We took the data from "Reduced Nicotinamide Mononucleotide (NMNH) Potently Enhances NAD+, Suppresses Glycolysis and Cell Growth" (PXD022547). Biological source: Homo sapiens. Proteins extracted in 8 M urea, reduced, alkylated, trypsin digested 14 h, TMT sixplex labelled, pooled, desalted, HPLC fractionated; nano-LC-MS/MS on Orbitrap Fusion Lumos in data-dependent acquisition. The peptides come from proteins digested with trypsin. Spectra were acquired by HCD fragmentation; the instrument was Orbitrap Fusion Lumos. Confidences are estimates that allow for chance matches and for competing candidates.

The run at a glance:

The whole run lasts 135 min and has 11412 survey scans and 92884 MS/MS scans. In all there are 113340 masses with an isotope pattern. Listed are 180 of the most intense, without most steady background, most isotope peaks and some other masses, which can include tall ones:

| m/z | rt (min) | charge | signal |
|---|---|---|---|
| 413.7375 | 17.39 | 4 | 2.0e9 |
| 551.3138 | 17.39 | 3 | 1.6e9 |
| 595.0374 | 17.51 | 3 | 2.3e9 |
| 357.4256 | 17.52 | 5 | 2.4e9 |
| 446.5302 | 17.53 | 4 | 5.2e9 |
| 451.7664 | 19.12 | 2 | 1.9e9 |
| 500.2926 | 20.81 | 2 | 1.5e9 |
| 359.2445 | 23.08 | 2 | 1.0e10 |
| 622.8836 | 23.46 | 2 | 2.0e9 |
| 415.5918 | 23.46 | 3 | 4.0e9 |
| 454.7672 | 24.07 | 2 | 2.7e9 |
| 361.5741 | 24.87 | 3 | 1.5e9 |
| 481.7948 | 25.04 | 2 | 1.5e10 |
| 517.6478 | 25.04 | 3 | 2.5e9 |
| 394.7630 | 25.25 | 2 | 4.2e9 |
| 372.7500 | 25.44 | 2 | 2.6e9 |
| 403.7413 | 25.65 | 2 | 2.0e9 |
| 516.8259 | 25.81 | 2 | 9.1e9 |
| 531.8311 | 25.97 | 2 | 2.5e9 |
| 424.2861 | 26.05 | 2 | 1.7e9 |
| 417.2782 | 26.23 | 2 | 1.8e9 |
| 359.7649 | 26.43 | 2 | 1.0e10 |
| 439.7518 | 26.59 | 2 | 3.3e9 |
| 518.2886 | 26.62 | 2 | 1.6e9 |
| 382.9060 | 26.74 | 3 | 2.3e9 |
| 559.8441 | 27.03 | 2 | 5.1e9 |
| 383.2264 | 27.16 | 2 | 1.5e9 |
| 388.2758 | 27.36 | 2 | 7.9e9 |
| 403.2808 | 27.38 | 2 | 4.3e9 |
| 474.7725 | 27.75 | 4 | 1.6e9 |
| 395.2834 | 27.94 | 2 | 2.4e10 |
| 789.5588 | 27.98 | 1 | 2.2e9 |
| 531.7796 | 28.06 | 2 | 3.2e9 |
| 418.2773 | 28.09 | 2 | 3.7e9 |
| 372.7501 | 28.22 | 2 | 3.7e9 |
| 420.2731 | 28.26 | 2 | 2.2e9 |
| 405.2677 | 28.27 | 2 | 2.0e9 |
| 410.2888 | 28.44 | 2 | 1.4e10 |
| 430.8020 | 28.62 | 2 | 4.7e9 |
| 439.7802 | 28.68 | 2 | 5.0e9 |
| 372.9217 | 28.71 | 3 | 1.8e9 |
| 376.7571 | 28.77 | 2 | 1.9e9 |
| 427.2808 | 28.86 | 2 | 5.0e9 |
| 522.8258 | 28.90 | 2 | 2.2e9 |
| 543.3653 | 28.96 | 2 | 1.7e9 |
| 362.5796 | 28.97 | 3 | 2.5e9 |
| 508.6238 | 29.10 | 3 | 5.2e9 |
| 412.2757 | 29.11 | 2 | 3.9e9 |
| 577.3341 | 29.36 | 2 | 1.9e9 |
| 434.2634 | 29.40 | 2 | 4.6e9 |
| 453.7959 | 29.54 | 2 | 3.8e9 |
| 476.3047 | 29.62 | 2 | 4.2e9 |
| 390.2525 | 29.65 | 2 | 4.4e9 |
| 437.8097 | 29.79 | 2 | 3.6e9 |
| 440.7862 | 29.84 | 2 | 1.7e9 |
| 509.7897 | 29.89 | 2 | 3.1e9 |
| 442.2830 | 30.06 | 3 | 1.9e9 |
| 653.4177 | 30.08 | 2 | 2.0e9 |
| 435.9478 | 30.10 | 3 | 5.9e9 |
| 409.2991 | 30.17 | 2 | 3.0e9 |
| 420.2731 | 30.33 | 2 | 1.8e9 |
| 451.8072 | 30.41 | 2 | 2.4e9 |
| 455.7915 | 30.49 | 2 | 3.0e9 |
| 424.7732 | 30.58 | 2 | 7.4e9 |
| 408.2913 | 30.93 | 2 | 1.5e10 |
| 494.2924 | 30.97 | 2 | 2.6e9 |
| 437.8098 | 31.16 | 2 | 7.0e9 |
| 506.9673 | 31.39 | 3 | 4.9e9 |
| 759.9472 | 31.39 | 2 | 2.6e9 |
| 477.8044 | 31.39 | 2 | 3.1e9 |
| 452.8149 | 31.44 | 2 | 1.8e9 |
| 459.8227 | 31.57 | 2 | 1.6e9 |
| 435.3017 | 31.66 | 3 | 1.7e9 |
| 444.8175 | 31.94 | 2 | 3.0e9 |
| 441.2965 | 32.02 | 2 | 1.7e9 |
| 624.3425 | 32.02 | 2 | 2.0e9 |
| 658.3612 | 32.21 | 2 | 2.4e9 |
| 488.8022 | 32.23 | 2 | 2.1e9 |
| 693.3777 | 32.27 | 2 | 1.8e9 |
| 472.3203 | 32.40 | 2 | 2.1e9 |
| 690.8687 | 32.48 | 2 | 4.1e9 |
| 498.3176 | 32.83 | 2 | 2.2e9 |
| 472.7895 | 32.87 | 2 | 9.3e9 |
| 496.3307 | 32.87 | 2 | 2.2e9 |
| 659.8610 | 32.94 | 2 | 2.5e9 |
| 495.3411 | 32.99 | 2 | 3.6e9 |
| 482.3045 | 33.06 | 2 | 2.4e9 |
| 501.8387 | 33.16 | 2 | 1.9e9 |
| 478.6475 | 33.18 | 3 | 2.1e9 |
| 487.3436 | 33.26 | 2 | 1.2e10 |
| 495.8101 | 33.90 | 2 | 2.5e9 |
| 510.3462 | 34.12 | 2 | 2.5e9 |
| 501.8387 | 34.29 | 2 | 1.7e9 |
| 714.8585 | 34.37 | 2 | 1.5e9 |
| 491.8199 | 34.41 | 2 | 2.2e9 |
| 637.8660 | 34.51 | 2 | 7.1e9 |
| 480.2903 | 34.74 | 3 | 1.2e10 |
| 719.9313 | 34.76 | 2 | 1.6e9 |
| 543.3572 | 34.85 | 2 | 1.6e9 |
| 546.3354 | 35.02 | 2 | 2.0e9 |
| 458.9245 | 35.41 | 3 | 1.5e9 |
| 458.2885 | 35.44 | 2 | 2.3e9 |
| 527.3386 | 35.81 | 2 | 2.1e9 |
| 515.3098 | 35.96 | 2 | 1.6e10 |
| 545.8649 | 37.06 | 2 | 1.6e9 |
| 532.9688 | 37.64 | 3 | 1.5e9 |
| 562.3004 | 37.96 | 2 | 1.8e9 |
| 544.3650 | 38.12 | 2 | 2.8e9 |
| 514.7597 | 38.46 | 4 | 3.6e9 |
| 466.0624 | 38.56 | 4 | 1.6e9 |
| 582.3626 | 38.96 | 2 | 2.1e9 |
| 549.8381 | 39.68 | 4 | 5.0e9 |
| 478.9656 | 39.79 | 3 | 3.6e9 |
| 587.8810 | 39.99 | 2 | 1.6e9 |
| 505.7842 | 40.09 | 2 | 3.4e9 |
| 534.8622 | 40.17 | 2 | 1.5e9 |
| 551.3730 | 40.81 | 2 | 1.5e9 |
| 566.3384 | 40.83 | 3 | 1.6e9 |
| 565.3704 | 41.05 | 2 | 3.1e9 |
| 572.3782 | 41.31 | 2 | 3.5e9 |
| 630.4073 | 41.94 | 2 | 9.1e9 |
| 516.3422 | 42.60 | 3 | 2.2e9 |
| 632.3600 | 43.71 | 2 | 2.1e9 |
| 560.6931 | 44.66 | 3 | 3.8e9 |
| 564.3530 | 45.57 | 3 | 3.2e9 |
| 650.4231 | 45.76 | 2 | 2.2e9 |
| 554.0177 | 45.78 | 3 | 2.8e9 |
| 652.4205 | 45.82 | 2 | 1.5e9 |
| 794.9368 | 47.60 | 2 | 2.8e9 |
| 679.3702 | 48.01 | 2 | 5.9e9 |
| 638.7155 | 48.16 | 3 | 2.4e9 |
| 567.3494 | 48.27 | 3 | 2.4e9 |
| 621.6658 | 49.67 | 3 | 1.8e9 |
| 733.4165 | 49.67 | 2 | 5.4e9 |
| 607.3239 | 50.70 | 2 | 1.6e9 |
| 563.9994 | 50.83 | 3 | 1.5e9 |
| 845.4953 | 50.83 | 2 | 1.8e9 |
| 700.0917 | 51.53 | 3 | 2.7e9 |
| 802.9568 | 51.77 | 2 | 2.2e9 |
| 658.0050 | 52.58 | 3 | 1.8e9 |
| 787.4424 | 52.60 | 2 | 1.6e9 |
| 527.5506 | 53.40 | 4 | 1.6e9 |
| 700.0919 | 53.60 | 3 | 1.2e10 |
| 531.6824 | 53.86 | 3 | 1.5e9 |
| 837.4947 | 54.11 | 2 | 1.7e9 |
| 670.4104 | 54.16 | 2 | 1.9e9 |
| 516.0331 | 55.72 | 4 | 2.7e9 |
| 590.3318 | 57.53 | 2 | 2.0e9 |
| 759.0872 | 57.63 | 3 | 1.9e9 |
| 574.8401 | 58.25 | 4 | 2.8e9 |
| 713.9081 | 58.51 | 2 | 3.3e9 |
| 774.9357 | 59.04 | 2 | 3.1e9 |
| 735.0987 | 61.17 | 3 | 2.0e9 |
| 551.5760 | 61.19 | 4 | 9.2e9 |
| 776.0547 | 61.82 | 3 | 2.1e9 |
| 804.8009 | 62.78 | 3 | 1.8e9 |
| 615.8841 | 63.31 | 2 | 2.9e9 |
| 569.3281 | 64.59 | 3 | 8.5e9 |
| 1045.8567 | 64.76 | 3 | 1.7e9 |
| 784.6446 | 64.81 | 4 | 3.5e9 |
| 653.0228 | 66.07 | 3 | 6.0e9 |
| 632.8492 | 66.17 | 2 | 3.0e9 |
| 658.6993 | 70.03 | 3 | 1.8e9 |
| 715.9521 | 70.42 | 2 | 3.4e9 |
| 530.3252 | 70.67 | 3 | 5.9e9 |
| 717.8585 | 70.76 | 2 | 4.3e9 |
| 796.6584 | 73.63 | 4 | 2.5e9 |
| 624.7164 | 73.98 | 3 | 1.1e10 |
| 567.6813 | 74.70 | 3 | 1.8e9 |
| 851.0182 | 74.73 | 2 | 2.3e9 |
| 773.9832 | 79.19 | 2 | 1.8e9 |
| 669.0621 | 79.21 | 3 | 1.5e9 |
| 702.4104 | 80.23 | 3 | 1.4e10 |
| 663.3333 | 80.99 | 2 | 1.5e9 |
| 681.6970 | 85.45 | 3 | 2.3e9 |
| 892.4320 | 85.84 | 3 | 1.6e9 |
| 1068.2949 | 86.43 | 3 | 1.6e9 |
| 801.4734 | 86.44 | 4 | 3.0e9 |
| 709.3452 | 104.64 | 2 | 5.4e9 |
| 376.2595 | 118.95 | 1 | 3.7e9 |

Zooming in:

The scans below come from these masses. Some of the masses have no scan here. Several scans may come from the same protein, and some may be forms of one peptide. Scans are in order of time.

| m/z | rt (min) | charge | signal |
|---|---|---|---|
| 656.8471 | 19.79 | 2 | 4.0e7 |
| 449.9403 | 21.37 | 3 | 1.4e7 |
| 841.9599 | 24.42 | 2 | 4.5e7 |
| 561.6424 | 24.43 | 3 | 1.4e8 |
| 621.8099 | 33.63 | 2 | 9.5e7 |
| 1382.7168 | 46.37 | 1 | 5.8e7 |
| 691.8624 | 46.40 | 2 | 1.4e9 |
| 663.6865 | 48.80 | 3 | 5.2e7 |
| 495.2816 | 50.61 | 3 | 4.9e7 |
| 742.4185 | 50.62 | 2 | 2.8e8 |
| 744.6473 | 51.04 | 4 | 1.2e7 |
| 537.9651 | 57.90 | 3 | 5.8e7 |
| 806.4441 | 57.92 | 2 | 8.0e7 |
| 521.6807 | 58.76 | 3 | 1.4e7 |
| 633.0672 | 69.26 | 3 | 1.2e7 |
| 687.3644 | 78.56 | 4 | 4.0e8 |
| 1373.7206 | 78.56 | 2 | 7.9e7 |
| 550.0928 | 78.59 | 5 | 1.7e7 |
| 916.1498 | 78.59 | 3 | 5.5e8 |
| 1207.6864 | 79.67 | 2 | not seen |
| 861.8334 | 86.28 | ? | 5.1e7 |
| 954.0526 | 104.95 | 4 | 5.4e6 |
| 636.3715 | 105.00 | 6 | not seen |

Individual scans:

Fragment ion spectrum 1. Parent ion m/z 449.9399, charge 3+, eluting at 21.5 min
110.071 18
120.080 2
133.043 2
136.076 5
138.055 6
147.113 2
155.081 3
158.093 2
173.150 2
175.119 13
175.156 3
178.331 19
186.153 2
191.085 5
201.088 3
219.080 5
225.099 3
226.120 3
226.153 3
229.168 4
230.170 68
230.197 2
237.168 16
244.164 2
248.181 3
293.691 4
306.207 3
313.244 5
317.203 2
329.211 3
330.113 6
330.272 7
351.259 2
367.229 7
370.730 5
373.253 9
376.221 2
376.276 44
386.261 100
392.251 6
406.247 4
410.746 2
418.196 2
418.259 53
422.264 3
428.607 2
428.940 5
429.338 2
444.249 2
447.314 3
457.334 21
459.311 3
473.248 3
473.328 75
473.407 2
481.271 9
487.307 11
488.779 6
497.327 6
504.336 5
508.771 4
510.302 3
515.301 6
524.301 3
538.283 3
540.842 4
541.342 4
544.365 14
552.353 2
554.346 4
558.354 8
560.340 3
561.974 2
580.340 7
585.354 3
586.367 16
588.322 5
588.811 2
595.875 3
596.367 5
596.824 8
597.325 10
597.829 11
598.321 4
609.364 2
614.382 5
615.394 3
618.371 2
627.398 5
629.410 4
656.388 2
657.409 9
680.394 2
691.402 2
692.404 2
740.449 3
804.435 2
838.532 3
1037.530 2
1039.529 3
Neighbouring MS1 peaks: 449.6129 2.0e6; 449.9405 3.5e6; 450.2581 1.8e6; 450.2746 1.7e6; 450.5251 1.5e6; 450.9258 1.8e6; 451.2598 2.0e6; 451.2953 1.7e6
Sequence: VK(+229.16)EAM(+15.99)APK(+229.16) - 99%
Identified fragments: 473.328 = y2; 230.170 = whole tag; 376.276 = y1; 457.334 = b2; 237.168 = y2^2+; 544.365 = y3; 657.409 = b4; 627.398 = y4-CH4SO; 229.168 = b2^2+; 293.691 = b3^2+; 740.449 = b5-CH4SO; 329.211 = b4^2+; 691.402 = y4; 429.338 = a2; 428.607 = prec-CH4SO^3+

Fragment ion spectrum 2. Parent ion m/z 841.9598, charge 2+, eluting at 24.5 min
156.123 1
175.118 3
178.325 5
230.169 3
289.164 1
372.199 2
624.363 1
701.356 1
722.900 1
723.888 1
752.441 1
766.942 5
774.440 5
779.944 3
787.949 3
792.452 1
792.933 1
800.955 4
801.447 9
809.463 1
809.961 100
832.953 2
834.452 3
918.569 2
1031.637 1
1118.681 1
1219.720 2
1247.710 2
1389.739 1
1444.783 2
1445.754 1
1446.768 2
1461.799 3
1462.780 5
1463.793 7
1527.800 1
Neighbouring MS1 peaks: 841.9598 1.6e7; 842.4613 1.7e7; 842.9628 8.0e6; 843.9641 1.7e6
Sequence: (+229.16)-TK(+229.16)TEISEM(+15.99)NR - 90%
Identified fragments: 809.961 = prec-CH4SO^2+; 175.118 = y1; 230.169 = whole tag; 372.199 = y3-CH4SO; 918.569 = b4; 832.953 = prec-H2O^2+; 1219.720 = a7; 1247.710 = b7; 624.363 = b7^2+; 701.356 = y6-CH4SO; 289.164 = y2; 1031.637 = b5; 1118.681 = b6

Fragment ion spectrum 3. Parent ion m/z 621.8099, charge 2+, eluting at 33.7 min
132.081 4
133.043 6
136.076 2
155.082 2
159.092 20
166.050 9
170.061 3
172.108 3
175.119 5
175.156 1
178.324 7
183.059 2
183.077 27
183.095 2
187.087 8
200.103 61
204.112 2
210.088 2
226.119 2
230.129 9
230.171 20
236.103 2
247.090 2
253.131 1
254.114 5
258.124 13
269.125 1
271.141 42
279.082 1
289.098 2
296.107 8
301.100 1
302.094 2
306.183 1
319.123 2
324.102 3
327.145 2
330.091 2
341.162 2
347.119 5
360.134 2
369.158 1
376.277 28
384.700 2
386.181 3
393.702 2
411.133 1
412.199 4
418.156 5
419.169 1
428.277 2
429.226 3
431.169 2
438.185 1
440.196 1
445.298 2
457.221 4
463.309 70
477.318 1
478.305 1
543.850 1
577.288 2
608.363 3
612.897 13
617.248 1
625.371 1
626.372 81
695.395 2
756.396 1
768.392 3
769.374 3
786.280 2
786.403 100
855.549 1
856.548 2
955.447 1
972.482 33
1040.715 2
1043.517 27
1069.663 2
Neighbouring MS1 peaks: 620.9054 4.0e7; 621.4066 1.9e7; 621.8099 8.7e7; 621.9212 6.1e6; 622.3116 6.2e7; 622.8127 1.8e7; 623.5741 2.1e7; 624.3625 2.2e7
Sequence: AQAWC(+57.02)YSK(+229.16) - 99%
Identified fragments: 786.403 = y4; 626.372 = y3; 463.309 = y2; 200.103 = b2; 271.141 = b3; 972.482 = y5; 376.277 = y1; 1043.517 = y6; 183.077 = b2-NH3; 159.092 = immonium W; 230.171 = whole tag; 258.124 = int. AW; 230.129 = int. AW-CO; 296.107 = int. C(+57.02)Y-CO; 133.043 = immonium C(cam); 418.156 = int. AWC(+57.02); 254.114 = b3-NH3; 347.119 = int. WC(+57.02); 457.221 = b4; 429.226 = a4; 769.374 = y4-NH3; 172.108 = a2; 768.392 = y4-H2O; 608.363 = y3-H2O; 386.181 = int. QAW; 324.102 = int. C(+57.02)Y; 445.298 = y2-H2O; 384.700 = y4-H2O^2+; 136.076 = immonium Y; 319.123 = int. WC(+57.02)-CO; 577.288 = y7-H2O^2+; 393.702 = y4^2+; 411.133 = int. C(+57.02)YS; 440.196 = b4-NH3; 253.131 = b3-H2O; 617.248 = b5

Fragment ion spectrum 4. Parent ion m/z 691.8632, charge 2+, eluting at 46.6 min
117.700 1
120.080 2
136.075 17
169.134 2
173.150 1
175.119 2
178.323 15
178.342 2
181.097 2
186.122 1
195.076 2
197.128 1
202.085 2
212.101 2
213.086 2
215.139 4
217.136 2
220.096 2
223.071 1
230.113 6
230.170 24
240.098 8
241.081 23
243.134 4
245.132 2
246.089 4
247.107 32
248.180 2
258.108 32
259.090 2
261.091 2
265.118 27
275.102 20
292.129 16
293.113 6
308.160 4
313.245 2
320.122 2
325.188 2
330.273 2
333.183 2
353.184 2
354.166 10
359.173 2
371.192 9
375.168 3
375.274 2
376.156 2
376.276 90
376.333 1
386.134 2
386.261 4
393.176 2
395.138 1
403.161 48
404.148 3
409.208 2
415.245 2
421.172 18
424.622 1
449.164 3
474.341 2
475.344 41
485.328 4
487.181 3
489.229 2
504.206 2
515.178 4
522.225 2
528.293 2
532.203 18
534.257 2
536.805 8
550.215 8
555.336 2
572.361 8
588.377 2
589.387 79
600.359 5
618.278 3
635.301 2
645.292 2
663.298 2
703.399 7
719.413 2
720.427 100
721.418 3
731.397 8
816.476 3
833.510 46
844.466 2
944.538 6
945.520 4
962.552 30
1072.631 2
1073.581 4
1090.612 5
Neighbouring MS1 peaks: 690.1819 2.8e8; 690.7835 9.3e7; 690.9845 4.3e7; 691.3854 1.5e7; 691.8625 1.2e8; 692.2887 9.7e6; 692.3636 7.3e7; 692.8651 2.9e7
Sequence: EYQELMNVK(+229.16) - 99%
Identified fragments: 720.427 = y4; 376.276 = y1; 589.387 = y3; 403.161 = b3-H2O; 833.510 = y5; 475.344 = y2; 258.108 = int. QE; 962.552 = y6; 265.118 = a2; 230.170 = whole tag; 275.102 = b2-H2O; 532.203 = b4-H2O; 421.172 = b3; 136.075 = immonium Y; 292.129 = int. YQ; 371.192 = int. QEL; 572.361 = y3-NH3; 240.098 = int. QE-H2O; 536.805 = y7-H2O^2+; 550.215 = b4; 703.399 = y4-NH3; 230.113 = int. QE-CO; 944.538 = y6-H2O; 293.113 = b2; 1090.612 = y7; 243.134 = int. EL; 1073.581 = y7-NH3; 215.139 = int. EL-CO; 945.520 = y6-NH3; 246.089 = int. MN; 404.148 = b3-NH3; 353.184 = int. QEL-H2O; 645.292 = b5-H2O; 534.257 = int. YQEL; 635.301 = a5; 663.298 = b5; 217.136 = int. LM-CO; 245.132 = int. LM; 359.173 = int. LMN; 393.176 = a3

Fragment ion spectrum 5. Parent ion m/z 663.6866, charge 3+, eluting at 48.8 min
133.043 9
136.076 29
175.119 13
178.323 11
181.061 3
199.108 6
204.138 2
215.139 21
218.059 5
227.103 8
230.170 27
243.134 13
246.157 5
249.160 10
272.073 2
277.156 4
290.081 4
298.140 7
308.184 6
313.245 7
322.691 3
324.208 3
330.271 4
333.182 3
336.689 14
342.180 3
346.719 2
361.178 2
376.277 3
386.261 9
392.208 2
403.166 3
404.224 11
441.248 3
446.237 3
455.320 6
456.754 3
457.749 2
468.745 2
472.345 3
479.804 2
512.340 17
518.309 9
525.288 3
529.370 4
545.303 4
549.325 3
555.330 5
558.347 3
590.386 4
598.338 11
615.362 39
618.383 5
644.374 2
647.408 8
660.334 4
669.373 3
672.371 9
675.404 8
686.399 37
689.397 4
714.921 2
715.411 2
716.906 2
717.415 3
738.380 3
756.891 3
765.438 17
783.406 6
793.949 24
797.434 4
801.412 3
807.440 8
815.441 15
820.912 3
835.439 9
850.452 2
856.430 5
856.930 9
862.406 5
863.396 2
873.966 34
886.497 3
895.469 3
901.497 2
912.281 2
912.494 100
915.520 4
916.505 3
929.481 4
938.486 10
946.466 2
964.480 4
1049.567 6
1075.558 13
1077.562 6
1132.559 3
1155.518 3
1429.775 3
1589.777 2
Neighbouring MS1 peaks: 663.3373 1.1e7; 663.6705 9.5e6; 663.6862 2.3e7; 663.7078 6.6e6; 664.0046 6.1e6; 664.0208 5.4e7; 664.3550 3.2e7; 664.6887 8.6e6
Sequence: IEC(+57.02)GPK(+229.16)YPEAPPFVR - 99%
Identified fragments: 912.494 = y8; 615.362 = y5; 686.399 = y6; 873.966 = y13^2+; 136.076 = immonium Y; 230.170 = whole tag; 793.949 = y12^2+; 215.139 = a2; 512.340 = int. GPK(+229.16); 765.438 = y11^2+; 815.441 = y7; 175.119 = y1; 243.134 = b2; 1075.558 = y9; 598.338 = y5-NH3; 938.486 = y14^2+; 672.371 = int. C(+57.02)GPK(+229.16); 518.309 = y4; 133.043 = immonium C(cam); 227.103 = int. PE; 675.404 = int. GPK(+229.16)Y; 298.140 = int. PEA; 199.108 = int. PE-CO; 308.184 = y5^2+; 455.320 = int. PK(+229.16); 1077.562 = b7; 1049.567 = a7; 218.059 = int. C(+57.02)G; 618.383 = int. PK(+229.16)Y; 929.481 = y14-H2O^2+; 797.434 = y7-H2O; 290.081 = int. EC(+57.02); 915.520 = int. PK(+229.16)YPEA; 456.754 = y8^2+; 895.469 = y8-NH3; 441.248 = int. PPFV; 403.166 = b3; 342.180 = int. PPF; 669.373 = y6-NH3; 272.073 = int. EC(+57.02)-H2O; 716.906 = y10^2+; 457.749 = b6^2+

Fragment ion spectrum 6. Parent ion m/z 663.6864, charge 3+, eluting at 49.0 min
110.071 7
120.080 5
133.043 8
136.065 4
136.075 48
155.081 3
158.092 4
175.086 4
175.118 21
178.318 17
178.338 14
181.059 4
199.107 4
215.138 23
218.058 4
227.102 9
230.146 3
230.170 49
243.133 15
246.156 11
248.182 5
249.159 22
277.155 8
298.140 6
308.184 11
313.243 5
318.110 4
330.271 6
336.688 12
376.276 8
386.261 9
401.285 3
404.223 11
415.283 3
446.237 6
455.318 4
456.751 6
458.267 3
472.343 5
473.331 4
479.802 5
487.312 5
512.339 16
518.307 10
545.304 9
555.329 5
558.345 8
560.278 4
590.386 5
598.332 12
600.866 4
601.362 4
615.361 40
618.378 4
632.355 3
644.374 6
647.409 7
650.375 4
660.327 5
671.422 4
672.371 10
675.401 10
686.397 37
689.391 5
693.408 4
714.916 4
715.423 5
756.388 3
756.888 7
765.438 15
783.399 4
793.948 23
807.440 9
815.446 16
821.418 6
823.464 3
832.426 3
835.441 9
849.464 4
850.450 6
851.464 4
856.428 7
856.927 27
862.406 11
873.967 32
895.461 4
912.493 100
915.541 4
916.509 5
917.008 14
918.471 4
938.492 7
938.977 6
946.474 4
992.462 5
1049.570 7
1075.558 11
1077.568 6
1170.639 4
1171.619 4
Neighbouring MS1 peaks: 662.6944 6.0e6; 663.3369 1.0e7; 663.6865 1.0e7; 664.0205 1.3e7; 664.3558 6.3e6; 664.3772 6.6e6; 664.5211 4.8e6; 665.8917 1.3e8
The same precursor as scan 5 and at about the same time. The peaks in common include scan 5's y7, y8, y8^2+, y9, y11^2+, y12^2+, y13^2+ and y14^2+.
Sequence: IEC(+57.02)GPK(+229.16)YPEAPPFVR - 99%
Identified fragments: 912.493 = y8; 230.170 = whole tag; 136.075 = immonium Y; 615.361 = y5; 686.397 = y6; 873.967 = y13^2+; 215.138 = a2; 793.948 = y12^2+; 175.118 = y1; 815.446 = y7; 512.339 = int. GPK(+229.16); 765.438 = y11^2+; 243.133 = b2; 598.332 = y5-NH3; 308.184 = y5^2+; 1075.558 = y9; 672.371 = int. C(+57.02)GPK(+229.16); 518.307 = y4; 675.401 = int. GPK(+229.16)Y; 227.102 = int. PE; 133.043 = immonium C(cam); 938.492 = y14^2+; 1049.570 = a7; 298.140 = int. PEA; 456.751 = y8^2+; 1077.568 = b7; 120.080 = immonium F; 218.058 = int. C(+57.02)G; 455.318 = int. PK(+229.16); 158.092 = y1-NH3; 895.461 = y8-NH3; 618.378 = int. PK(+229.16)Y; 199.107 = int. PE-CO; 155.081 = int. GP

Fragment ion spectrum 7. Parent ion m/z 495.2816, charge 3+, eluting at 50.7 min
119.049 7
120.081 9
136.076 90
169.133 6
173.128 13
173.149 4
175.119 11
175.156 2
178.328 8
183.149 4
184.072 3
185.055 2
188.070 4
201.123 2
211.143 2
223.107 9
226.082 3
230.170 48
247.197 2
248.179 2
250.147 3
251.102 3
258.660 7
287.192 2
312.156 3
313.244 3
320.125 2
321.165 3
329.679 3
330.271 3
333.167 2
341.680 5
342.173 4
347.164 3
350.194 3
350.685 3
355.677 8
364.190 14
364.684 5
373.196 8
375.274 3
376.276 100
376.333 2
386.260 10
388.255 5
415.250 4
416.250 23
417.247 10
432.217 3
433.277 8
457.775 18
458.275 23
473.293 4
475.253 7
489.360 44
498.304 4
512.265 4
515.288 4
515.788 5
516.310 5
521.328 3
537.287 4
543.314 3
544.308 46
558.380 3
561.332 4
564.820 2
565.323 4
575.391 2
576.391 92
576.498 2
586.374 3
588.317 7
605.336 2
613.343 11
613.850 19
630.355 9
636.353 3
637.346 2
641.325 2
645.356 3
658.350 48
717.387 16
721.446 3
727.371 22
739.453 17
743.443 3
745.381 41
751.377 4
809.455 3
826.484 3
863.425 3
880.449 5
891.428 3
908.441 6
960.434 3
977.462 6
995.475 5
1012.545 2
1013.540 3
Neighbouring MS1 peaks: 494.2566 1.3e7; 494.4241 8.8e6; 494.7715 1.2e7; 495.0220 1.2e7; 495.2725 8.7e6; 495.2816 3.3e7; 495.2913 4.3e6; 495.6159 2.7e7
Sequence: (+229.16)-WQNSYSIK(+229.16) - 99%
Identified fragments: 376.276 = y1; 576.391 = y3; 136.076 = immonium Y; 658.350 = b3; 230.170 = whole tag; 544.308 = b2; 489.360 = y2; 745.381 = b4; 416.250 = b1; 727.371 = b4-H2O; 739.453 = y4; 717.387 = a4; 173.128 = int. SI-CO; 630.355 = a3; 223.107 = int. SY-CO; 977.462 = b6-H2O; 908.441 = b5; 880.449 = a5; 516.310 = a2; 388.255 = a1; 995.475 = b6; 558.380 = y3-H2O; 251.102 = int. SY; 826.484 = y5; 721.446 = y4-H2O; 809.455 = y5-NH3; 201.123 = int. SI; 641.325 = b3-NH3

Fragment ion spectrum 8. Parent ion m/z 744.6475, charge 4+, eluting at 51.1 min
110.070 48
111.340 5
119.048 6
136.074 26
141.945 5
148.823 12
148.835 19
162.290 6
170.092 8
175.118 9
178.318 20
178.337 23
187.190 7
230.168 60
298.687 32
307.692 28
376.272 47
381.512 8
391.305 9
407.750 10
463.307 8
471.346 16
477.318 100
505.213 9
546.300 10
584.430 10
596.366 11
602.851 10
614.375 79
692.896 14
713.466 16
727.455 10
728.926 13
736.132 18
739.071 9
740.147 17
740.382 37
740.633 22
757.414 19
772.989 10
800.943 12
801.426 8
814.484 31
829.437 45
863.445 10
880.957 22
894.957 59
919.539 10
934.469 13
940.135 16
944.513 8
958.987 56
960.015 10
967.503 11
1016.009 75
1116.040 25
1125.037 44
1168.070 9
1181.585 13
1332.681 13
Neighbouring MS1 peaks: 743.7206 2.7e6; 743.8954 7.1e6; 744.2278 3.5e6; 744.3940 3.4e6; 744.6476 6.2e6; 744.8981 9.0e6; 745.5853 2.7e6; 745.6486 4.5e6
Sequence: (+229.16)-KLLEGEESRLESGMQNMSIHTK(+229.16) - 75%; or K(+229.16)LLEGEESRLESGMQNMSIHTK(+229.16) - 25%
Localization is not certain.
Identified fragments (top candidate): 477.318 = y2; 614.375 = y3; 1016.009 = b16^2+; 230.168 = whole tag; 894.957 = b14^2+; 958.987 = b15^2+; 110.070 = immonium H; 376.272 = y1; 829.437 = b13^2+; 1125.037 = b18^2+; 740.382 = prec-NH3^4+; 298.687 = y3-H2O^2+; 814.484 = y5; 307.692 = y3^2+; 1116.040 = b18-H2O^2+; 740.633 = prec-NH3^4+ M+1; 757.414 = b11^2+; 740.147 = prec-H2O^4+; 471.346 = b2; 713.466 = b4; 692.896 = b10^2+; 1181.585 = b19^2+; 800.943 = b12^2+; 596.366 = y3-H2O; 407.750 = y5^2+; 584.430 = b3; 727.455 = y4

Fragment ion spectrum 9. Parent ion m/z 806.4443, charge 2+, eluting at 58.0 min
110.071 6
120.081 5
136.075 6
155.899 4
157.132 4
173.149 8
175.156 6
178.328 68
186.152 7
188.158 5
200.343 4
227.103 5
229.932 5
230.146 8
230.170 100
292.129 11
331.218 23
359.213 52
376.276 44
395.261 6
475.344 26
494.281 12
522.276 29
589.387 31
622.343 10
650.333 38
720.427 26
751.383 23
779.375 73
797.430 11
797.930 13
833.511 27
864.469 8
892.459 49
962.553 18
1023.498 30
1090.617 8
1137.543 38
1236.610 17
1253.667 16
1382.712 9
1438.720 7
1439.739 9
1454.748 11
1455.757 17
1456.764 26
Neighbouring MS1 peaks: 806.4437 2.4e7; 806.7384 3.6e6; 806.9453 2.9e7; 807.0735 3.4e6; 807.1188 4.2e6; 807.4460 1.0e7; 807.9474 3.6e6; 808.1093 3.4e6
Relative to scan 4, the neutral mass is about 229.16 Da heavier. Recurring here: scan 4's y1, y2, y3, y4, y5, y6 and y7. Moved by the same mass: that scan's b2 to 522.276, b3 to 650.333, b4 to 779.375, b5 to 892.459.
Sequence: (+229.16)-EYQELMNVK(+229.16) - 99%
Identified fragments: 230.170 = whole tag; 779.375 = b4; 359.213 = b1; 892.459 = b5; 376.276 = y1; 1137.543 = b7; 650.333 = b3; 589.387 = y3; 1023.498 = b6; 522.276 = b2; 833.511 = y5; 720.427 = y4; 475.344 = y2; 751.383 = a4; 331.218 = a1; 962.553 = y6; 1236.610 = b8; 1253.667 = y8; 797.930 = prec-NH3^2+; 494.281 = a2; 292.129 = int. YQ; 622.343 = a3; 864.469 = a5; 1090.617 = y7; 136.075 = immonium Y

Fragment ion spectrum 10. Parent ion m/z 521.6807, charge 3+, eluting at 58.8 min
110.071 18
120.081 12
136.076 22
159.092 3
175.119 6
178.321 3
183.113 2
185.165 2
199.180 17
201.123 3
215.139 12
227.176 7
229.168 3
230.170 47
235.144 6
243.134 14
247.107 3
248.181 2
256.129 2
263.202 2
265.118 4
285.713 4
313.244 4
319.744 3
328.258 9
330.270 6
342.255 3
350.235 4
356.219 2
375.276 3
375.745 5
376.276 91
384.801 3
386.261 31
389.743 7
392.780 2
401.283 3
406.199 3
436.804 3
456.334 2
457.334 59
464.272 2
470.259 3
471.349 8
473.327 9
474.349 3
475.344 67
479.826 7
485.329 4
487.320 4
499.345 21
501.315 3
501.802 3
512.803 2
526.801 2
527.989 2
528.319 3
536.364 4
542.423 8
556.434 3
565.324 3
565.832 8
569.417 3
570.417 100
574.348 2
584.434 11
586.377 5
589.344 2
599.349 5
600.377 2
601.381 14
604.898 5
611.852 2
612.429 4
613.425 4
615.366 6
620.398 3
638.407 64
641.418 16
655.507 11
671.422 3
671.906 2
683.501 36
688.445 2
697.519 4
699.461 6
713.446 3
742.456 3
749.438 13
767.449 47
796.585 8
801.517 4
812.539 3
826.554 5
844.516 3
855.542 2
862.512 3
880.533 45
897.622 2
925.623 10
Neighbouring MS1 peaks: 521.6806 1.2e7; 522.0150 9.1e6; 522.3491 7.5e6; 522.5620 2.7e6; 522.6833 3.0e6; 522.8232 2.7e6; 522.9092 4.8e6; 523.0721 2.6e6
Sequence: VK(+229.16)LILEYVK(+229.16) - 99%
Identified fragments: 570.417 = b3; 376.276 = y1; 475.344 = y2; 638.407 = y3; 457.334 = b2; 767.449 = y4; 230.170 = whole tag; 880.533 = y5; 683.501 = b4; 136.076 = immonium Y; 199.180 = int. LI-CO; 243.134 = int. LE; 749.438 = y4-H2O; 215.139 = int. LE-CO; 584.434 = int. K(+229.16)LI; 655.507 = a4; 925.623 = b6; 471.349 = int. K(+229.16)L; 796.585 = b5; 542.423 = a3; 227.176 = int. LI; 697.519 = int. K(+229.16)LIL; 285.713 = b3^2+; 620.398 = y3-H2O; 406.199 = int. LEY; 229.168 = b2^2+; 342.255 = b4^2+; 356.219 = int. ILE

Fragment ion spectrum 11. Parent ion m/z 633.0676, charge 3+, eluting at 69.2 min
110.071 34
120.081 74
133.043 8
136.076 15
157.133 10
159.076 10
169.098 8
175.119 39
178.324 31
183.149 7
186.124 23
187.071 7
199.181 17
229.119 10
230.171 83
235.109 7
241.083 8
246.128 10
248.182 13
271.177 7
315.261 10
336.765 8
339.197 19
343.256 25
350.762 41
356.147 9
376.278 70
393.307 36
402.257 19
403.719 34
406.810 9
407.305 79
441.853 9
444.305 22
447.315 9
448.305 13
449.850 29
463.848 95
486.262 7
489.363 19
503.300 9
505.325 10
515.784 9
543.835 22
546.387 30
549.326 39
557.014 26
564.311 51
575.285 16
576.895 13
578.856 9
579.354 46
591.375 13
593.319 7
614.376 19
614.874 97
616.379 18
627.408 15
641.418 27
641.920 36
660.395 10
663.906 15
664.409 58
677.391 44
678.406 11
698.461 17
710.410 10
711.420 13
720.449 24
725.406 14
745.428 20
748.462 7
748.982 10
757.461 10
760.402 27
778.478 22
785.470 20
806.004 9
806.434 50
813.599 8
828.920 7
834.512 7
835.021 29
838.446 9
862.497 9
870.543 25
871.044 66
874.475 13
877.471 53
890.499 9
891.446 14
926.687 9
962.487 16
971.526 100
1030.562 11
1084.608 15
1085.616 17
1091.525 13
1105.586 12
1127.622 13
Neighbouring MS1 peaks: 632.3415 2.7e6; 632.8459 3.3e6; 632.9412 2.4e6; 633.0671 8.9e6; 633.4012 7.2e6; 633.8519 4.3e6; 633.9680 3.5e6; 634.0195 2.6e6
Sequence: (+229.16)-LK(+229.16)ILPEEITNLR - 99%
Identified fragments: 971.526 = y8; 463.848 = b4^2+; 230.171 = whole tag; 407.305 = b3^2+; 350.762 = b2^2+; 175.119 = y1; 641.920 = b7^2+ M+1; 641.418 = b7^2+; 343.256 = b1; 745.428 = y6; 616.379 = y5; 1085.616 = y9 M+1; 627.408 = prec-NH3^3+; 1084.608 = y9; 874.475 = y7; 576.895 = b6^2+; 315.261 = a1; 926.687 = b4; 356.147 = int. PEE; 503.300 = y4; 813.599 = b3; 271.177 = y2-NH3; 486.262 = y8^2+

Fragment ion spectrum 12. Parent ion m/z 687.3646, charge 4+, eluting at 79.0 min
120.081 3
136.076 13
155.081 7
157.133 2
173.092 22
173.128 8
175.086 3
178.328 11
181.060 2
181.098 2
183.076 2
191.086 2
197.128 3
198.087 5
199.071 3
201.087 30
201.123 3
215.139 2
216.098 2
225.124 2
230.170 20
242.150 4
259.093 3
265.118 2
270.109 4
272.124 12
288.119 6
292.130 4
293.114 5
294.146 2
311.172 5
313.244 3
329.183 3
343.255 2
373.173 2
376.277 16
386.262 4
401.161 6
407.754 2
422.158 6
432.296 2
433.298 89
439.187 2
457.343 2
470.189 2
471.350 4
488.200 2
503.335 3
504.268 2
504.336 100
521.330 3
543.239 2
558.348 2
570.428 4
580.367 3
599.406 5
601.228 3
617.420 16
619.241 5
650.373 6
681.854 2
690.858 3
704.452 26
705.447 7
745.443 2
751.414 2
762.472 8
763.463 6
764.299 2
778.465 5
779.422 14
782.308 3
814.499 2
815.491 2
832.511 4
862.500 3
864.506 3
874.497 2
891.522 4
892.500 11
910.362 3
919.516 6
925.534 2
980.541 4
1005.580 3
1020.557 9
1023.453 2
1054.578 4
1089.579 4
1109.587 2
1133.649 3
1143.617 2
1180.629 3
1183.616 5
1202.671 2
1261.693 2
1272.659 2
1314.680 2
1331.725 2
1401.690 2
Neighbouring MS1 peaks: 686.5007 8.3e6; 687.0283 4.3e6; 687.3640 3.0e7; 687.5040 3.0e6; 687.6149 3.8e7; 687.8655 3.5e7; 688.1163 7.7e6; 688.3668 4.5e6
Sequence: AEAESMYQIK(+229.16)YEELQSLAGK(+229.16) - 99%
Identified fragments: 504.336 = y3; 433.298 = y2; 201.087 = b2; 704.452 = y5; 173.092 = a2; 230.170 = whole tag; 376.277 = y1; 617.420 = y4; 136.076 = immonium Y; 272.124 = b3; 762.472 = int. YQIK(+229.16); 173.128 = int. SL-CO; 650.373 = int. K(+229.16)YE; 288.119 = int. AES; 763.463 = int. IK(+229.16)YE; 422.158 = int. YEE; 599.406 = y4-H2O; 198.087 = int. QS-H2O; 311.172 = int. LQS-H2O; 293.114 = int. YE; 619.241 = b6; 832.511 = y6; 292.130 = int. YQ; 270.109 = int. AES-H2O; 242.150 = int. QI; 471.350 = int. IK(+229.16); 690.858 = b10^2+; 201.123 = int. SL; 259.093 = int. EE; 601.228 = b6-H2O; 862.500 = y11^2+; 521.330 = int. K(+229.16)Y; 910.362 = b8; 329.183 = int. LQS; 782.308 = b7; 815.491 = y6-NH3; 488.200 = b5; 470.189 = b5-H2O; 265.118 = int. YE-CO; 764.299 = b7-H2O; 814.499 = y6-H2O; 681.854 = b10-H2O^2+; 216.098 = int. QS; 183.076 = b2-H2O; 407.754 = y6-H2O^2+; 1023.453 = b9

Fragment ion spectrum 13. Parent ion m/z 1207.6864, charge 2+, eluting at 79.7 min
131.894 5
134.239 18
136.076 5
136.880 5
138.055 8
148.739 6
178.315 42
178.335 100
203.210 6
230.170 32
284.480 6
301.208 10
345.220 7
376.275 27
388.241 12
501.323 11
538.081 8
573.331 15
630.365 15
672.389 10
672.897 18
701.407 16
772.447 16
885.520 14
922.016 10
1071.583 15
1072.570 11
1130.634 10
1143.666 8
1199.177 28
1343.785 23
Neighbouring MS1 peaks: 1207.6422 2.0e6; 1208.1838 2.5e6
Sequence: (+229.16)-ASLEAAIADAEQRGELAIK(+229.16) - 99%
Identified fragments: 230.170 = whole tag; 1199.177 = prec-NH3^2+; 376.275 = y1; 1343.785 = y10; 772.447 = b6; 701.407 = b5; 630.365 = b4; 1071.583 = b9; 885.520 = b7; 388.241 = b2; 501.323 = b3; 672.389 = y10^2+; 301.208 = b1

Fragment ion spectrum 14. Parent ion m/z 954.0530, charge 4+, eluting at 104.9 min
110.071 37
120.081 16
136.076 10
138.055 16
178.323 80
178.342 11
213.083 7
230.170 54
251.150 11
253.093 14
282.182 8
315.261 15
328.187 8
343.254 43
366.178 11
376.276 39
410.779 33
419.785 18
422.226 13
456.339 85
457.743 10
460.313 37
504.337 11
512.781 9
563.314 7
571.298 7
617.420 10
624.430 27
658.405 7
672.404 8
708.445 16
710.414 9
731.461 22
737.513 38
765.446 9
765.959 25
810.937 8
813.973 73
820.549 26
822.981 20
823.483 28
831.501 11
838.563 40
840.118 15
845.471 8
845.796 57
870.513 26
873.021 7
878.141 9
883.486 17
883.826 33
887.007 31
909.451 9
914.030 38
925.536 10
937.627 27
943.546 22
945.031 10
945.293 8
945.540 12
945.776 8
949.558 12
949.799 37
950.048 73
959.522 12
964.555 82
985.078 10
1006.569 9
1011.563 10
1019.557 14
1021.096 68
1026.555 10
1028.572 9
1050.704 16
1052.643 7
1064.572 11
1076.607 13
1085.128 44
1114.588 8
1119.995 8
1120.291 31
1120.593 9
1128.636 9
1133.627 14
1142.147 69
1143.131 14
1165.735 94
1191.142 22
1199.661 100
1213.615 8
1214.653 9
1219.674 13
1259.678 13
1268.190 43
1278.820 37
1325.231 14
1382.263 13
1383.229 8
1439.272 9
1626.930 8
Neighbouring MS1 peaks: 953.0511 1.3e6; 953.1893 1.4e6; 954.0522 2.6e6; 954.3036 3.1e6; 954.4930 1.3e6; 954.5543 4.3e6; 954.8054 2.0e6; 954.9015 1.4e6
Sequence: (+229.16)-LLPALTVLDIHDNQLTSLPSAIRELENLQK(+229.16) - 99%
Identified fragments: 1199.661 = y19^2+; 1165.735 = b9; 456.339 = b2; 964.555 = y15^2+; 813.973 = y12^2+; 950.048 = prec-NH3^4+ M+1; 1142.147 = y18^2+; 1021.096 = y16^2+; 845.796 = y20^3+; 230.170 = whole tag; 1085.128 = y17^2+; 1268.190 = y20^2+; 343.254 = b1; 838.563 = b6; 376.276 = y1; 737.513 = b5; 914.030 = y14^2+; 1278.820 = b10; 949.799 = prec-NH3^4+; 110.071 = immonium H; 883.826 = y21^3+ M+1; 887.007 = b14^2+; 823.483 = b13^2+ M+1; 624.430 = b4; 937.627 = b7; 820.549 = b6-H2O; 870.513 = y13^2+; 765.959 = b12^2+; 943.546 = b15^2+; 731.461 = y4; 1191.142 = y19-NH3^2+; 822.981 = b13^2+; 883.486 = y21^3+; 708.445 = b11^2+; 1050.704 = b8; 315.261 = a1; 1133.627 = y18-NH3^2+; 253.093 = int. HD; 1259.678 = y20-NH3^2+; 1076.607 = y17-NH3^2+; 949.558 = prec-H2O^4+; 959.522 = y23^3+; 251.150 = int. IH; 504.337 = y2; 366.178 = int. DIH; 985.078 = b16-H2O^2+; 617.420 = y3; 765.446 = y11^2+; 328.187 = int. VLD; 1626.930 = y12; 282.182 = int. LPA

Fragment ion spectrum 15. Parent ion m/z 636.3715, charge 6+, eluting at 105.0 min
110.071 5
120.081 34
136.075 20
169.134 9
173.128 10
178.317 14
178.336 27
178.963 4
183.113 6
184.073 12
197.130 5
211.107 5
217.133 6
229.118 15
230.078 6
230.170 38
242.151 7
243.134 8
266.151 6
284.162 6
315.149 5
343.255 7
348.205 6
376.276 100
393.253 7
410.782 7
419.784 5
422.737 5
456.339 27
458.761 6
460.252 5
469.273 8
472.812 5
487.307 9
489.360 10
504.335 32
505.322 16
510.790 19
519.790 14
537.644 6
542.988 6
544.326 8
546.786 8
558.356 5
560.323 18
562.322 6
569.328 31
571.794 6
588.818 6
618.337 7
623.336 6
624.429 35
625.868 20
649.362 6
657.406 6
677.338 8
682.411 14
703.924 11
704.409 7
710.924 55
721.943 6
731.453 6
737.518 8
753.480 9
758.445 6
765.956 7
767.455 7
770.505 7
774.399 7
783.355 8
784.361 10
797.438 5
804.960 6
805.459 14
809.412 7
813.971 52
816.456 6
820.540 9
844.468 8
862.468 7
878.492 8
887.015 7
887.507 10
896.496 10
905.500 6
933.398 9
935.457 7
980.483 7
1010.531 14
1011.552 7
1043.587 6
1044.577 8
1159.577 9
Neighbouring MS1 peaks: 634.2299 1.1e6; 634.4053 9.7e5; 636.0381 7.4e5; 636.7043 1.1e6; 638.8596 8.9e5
Same neutral mass as scan 14, in a different charge state and at about the same time. The peaks in common include scan 14's b4, b5, b12^2+, b14^2+, y1, y2, y4 and y12^2+.
Sequence: (+229.16)-LLPALTVLDIHDNQLTSLPSAIRELENLQK(+229.16) - 90%
Identified fragments: 376.276 = y1; 813.971 = y12^2+; 230.170 = whole tag; 624.429 = b4; 504.335 = y2; 456.339 = b2; 805.459 = y12-NH3^2+; 820.540 = b6-H2O; 487.307 = y6^2+; 737.518 = b5; 878.492 = b14-NH3^2+; 887.015 = b14^2+; 765.956 = b12^2+; 343.255 = b1; 905.500 = y14-NH3^2+; 731.453 = y4; 804.960 = y12-H2O^2+; 721.943 = y10^2+; 542.988 = y12^3+; 110.071 = immonium H

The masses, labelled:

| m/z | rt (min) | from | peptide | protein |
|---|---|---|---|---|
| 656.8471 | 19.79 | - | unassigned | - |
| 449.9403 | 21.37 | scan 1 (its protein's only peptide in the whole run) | VK(+229.16)EAM(+15.99)APK(+229.16) | CSN2 of Bos taurus, a contaminant (rests on one peptide) |
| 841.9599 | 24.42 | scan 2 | (+229.16)-TK(+229.16)TEISEM(+15.99)NR | KRT8 (or a close relative) |
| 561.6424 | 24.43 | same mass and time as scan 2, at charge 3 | (+229.16)-TK(+229.16)TEISEM(+15.99)NR | KRT8 (or a close relative) |
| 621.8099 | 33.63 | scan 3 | AQAWC(+57.02)YSK(+229.16) | RAB7A |
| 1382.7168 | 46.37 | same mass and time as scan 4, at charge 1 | EYQELMNVK(+229.16) | KRT8 (or a close relative) |
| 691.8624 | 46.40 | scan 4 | EYQELMNVK(+229.16) | KRT8 (or a close relative) |
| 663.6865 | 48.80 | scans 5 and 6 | IEC(+57.02)GPK(+229.16)YPEAPPFVR | UBE2V1 |
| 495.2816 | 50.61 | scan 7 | (+229.16)-WQNSYSIK(+229.16) | UBE2V1 (or a close relative) |
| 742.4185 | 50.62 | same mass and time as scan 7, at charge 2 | (+229.16)-WQNSYSIK(+229.16) | UBE2V1 (or a close relative) |
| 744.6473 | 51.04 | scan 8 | (+229.16)-KLLEGEESRLESGMQNMSIHTK(+229.16) (site uncertain) | KRT8 (or a close relative) |
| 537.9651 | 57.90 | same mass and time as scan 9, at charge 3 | (+229.16)-EYQELMNVK(+229.16) | KRT8 (or a close relative) |
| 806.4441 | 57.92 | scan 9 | (+229.16)-EYQELMNVK(+229.16) | KRT8 (or a close relative) |
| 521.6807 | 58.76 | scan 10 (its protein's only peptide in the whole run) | VK(+229.16)LILEYVK(+229.16) | COPS6 (rests on one peptide) |
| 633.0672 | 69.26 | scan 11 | (+229.16)-LK(+229.16)ILPEEITNLR | LRRC40 |
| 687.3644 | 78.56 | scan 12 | AEAESMYQIK(+229.16)YEELQSLAGK(+229.16) | KRT8 (or a close relative) |
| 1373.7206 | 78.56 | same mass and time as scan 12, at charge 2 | AEAESMYQIK(+229.16)YEELQSLAGK(+229.16) | KRT8 (or a close relative) |
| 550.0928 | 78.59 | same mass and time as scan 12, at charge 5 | AEAESMYQIK(+229.16)YEELQSLAGK(+229.16) | KRT8 (or a close relative) |
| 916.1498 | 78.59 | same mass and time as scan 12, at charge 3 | AEAESMYQIK(+229.16)YEELQSLAGK(+229.16) | KRT8 (or a close relative) |
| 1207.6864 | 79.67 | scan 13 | (+229.16)-ASLEAAIADAEQRGELAIK(+229.16) | KRT8 (or a close relative) |
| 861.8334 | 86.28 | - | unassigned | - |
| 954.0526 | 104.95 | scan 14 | (+229.16)-LLPALTVLDIHDNQLTSLPSAIRELENLQK(+229.16) | LRRC40 |
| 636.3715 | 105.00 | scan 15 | (+229.16)-LLPALTVLDIHDNQLTSLPSAIRELENLQK(+229.16) | LRRC40 |

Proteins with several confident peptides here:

- Scans 2, 4, 8, 9, 12 and 13: 5 peptides of Keratin, type II cytoskeletal 8 (KRT8, P05787). These scans cover residues 276-295, 303-312, 329-347, 373-381 and 393-414 of its 483 residues. 1 of the peptides could also come from a close relative.
- Scans 5, 6 and 7: 2 peptides of Ubiquitin-conjugating enzyme E2 variant 1 (UBE2V1, Q13404). These scans cover residues 69-83 and 111-118 of its 147 residues. 1 of the peptides could also come from a close relative.
- Scans 11, 14 and 15: 2 peptides of Leucine-rich repeat-containing protein 40 (LRRC40, Q9H9A6). These scans cover residues 103-132 and 140-151 of its 602 residues.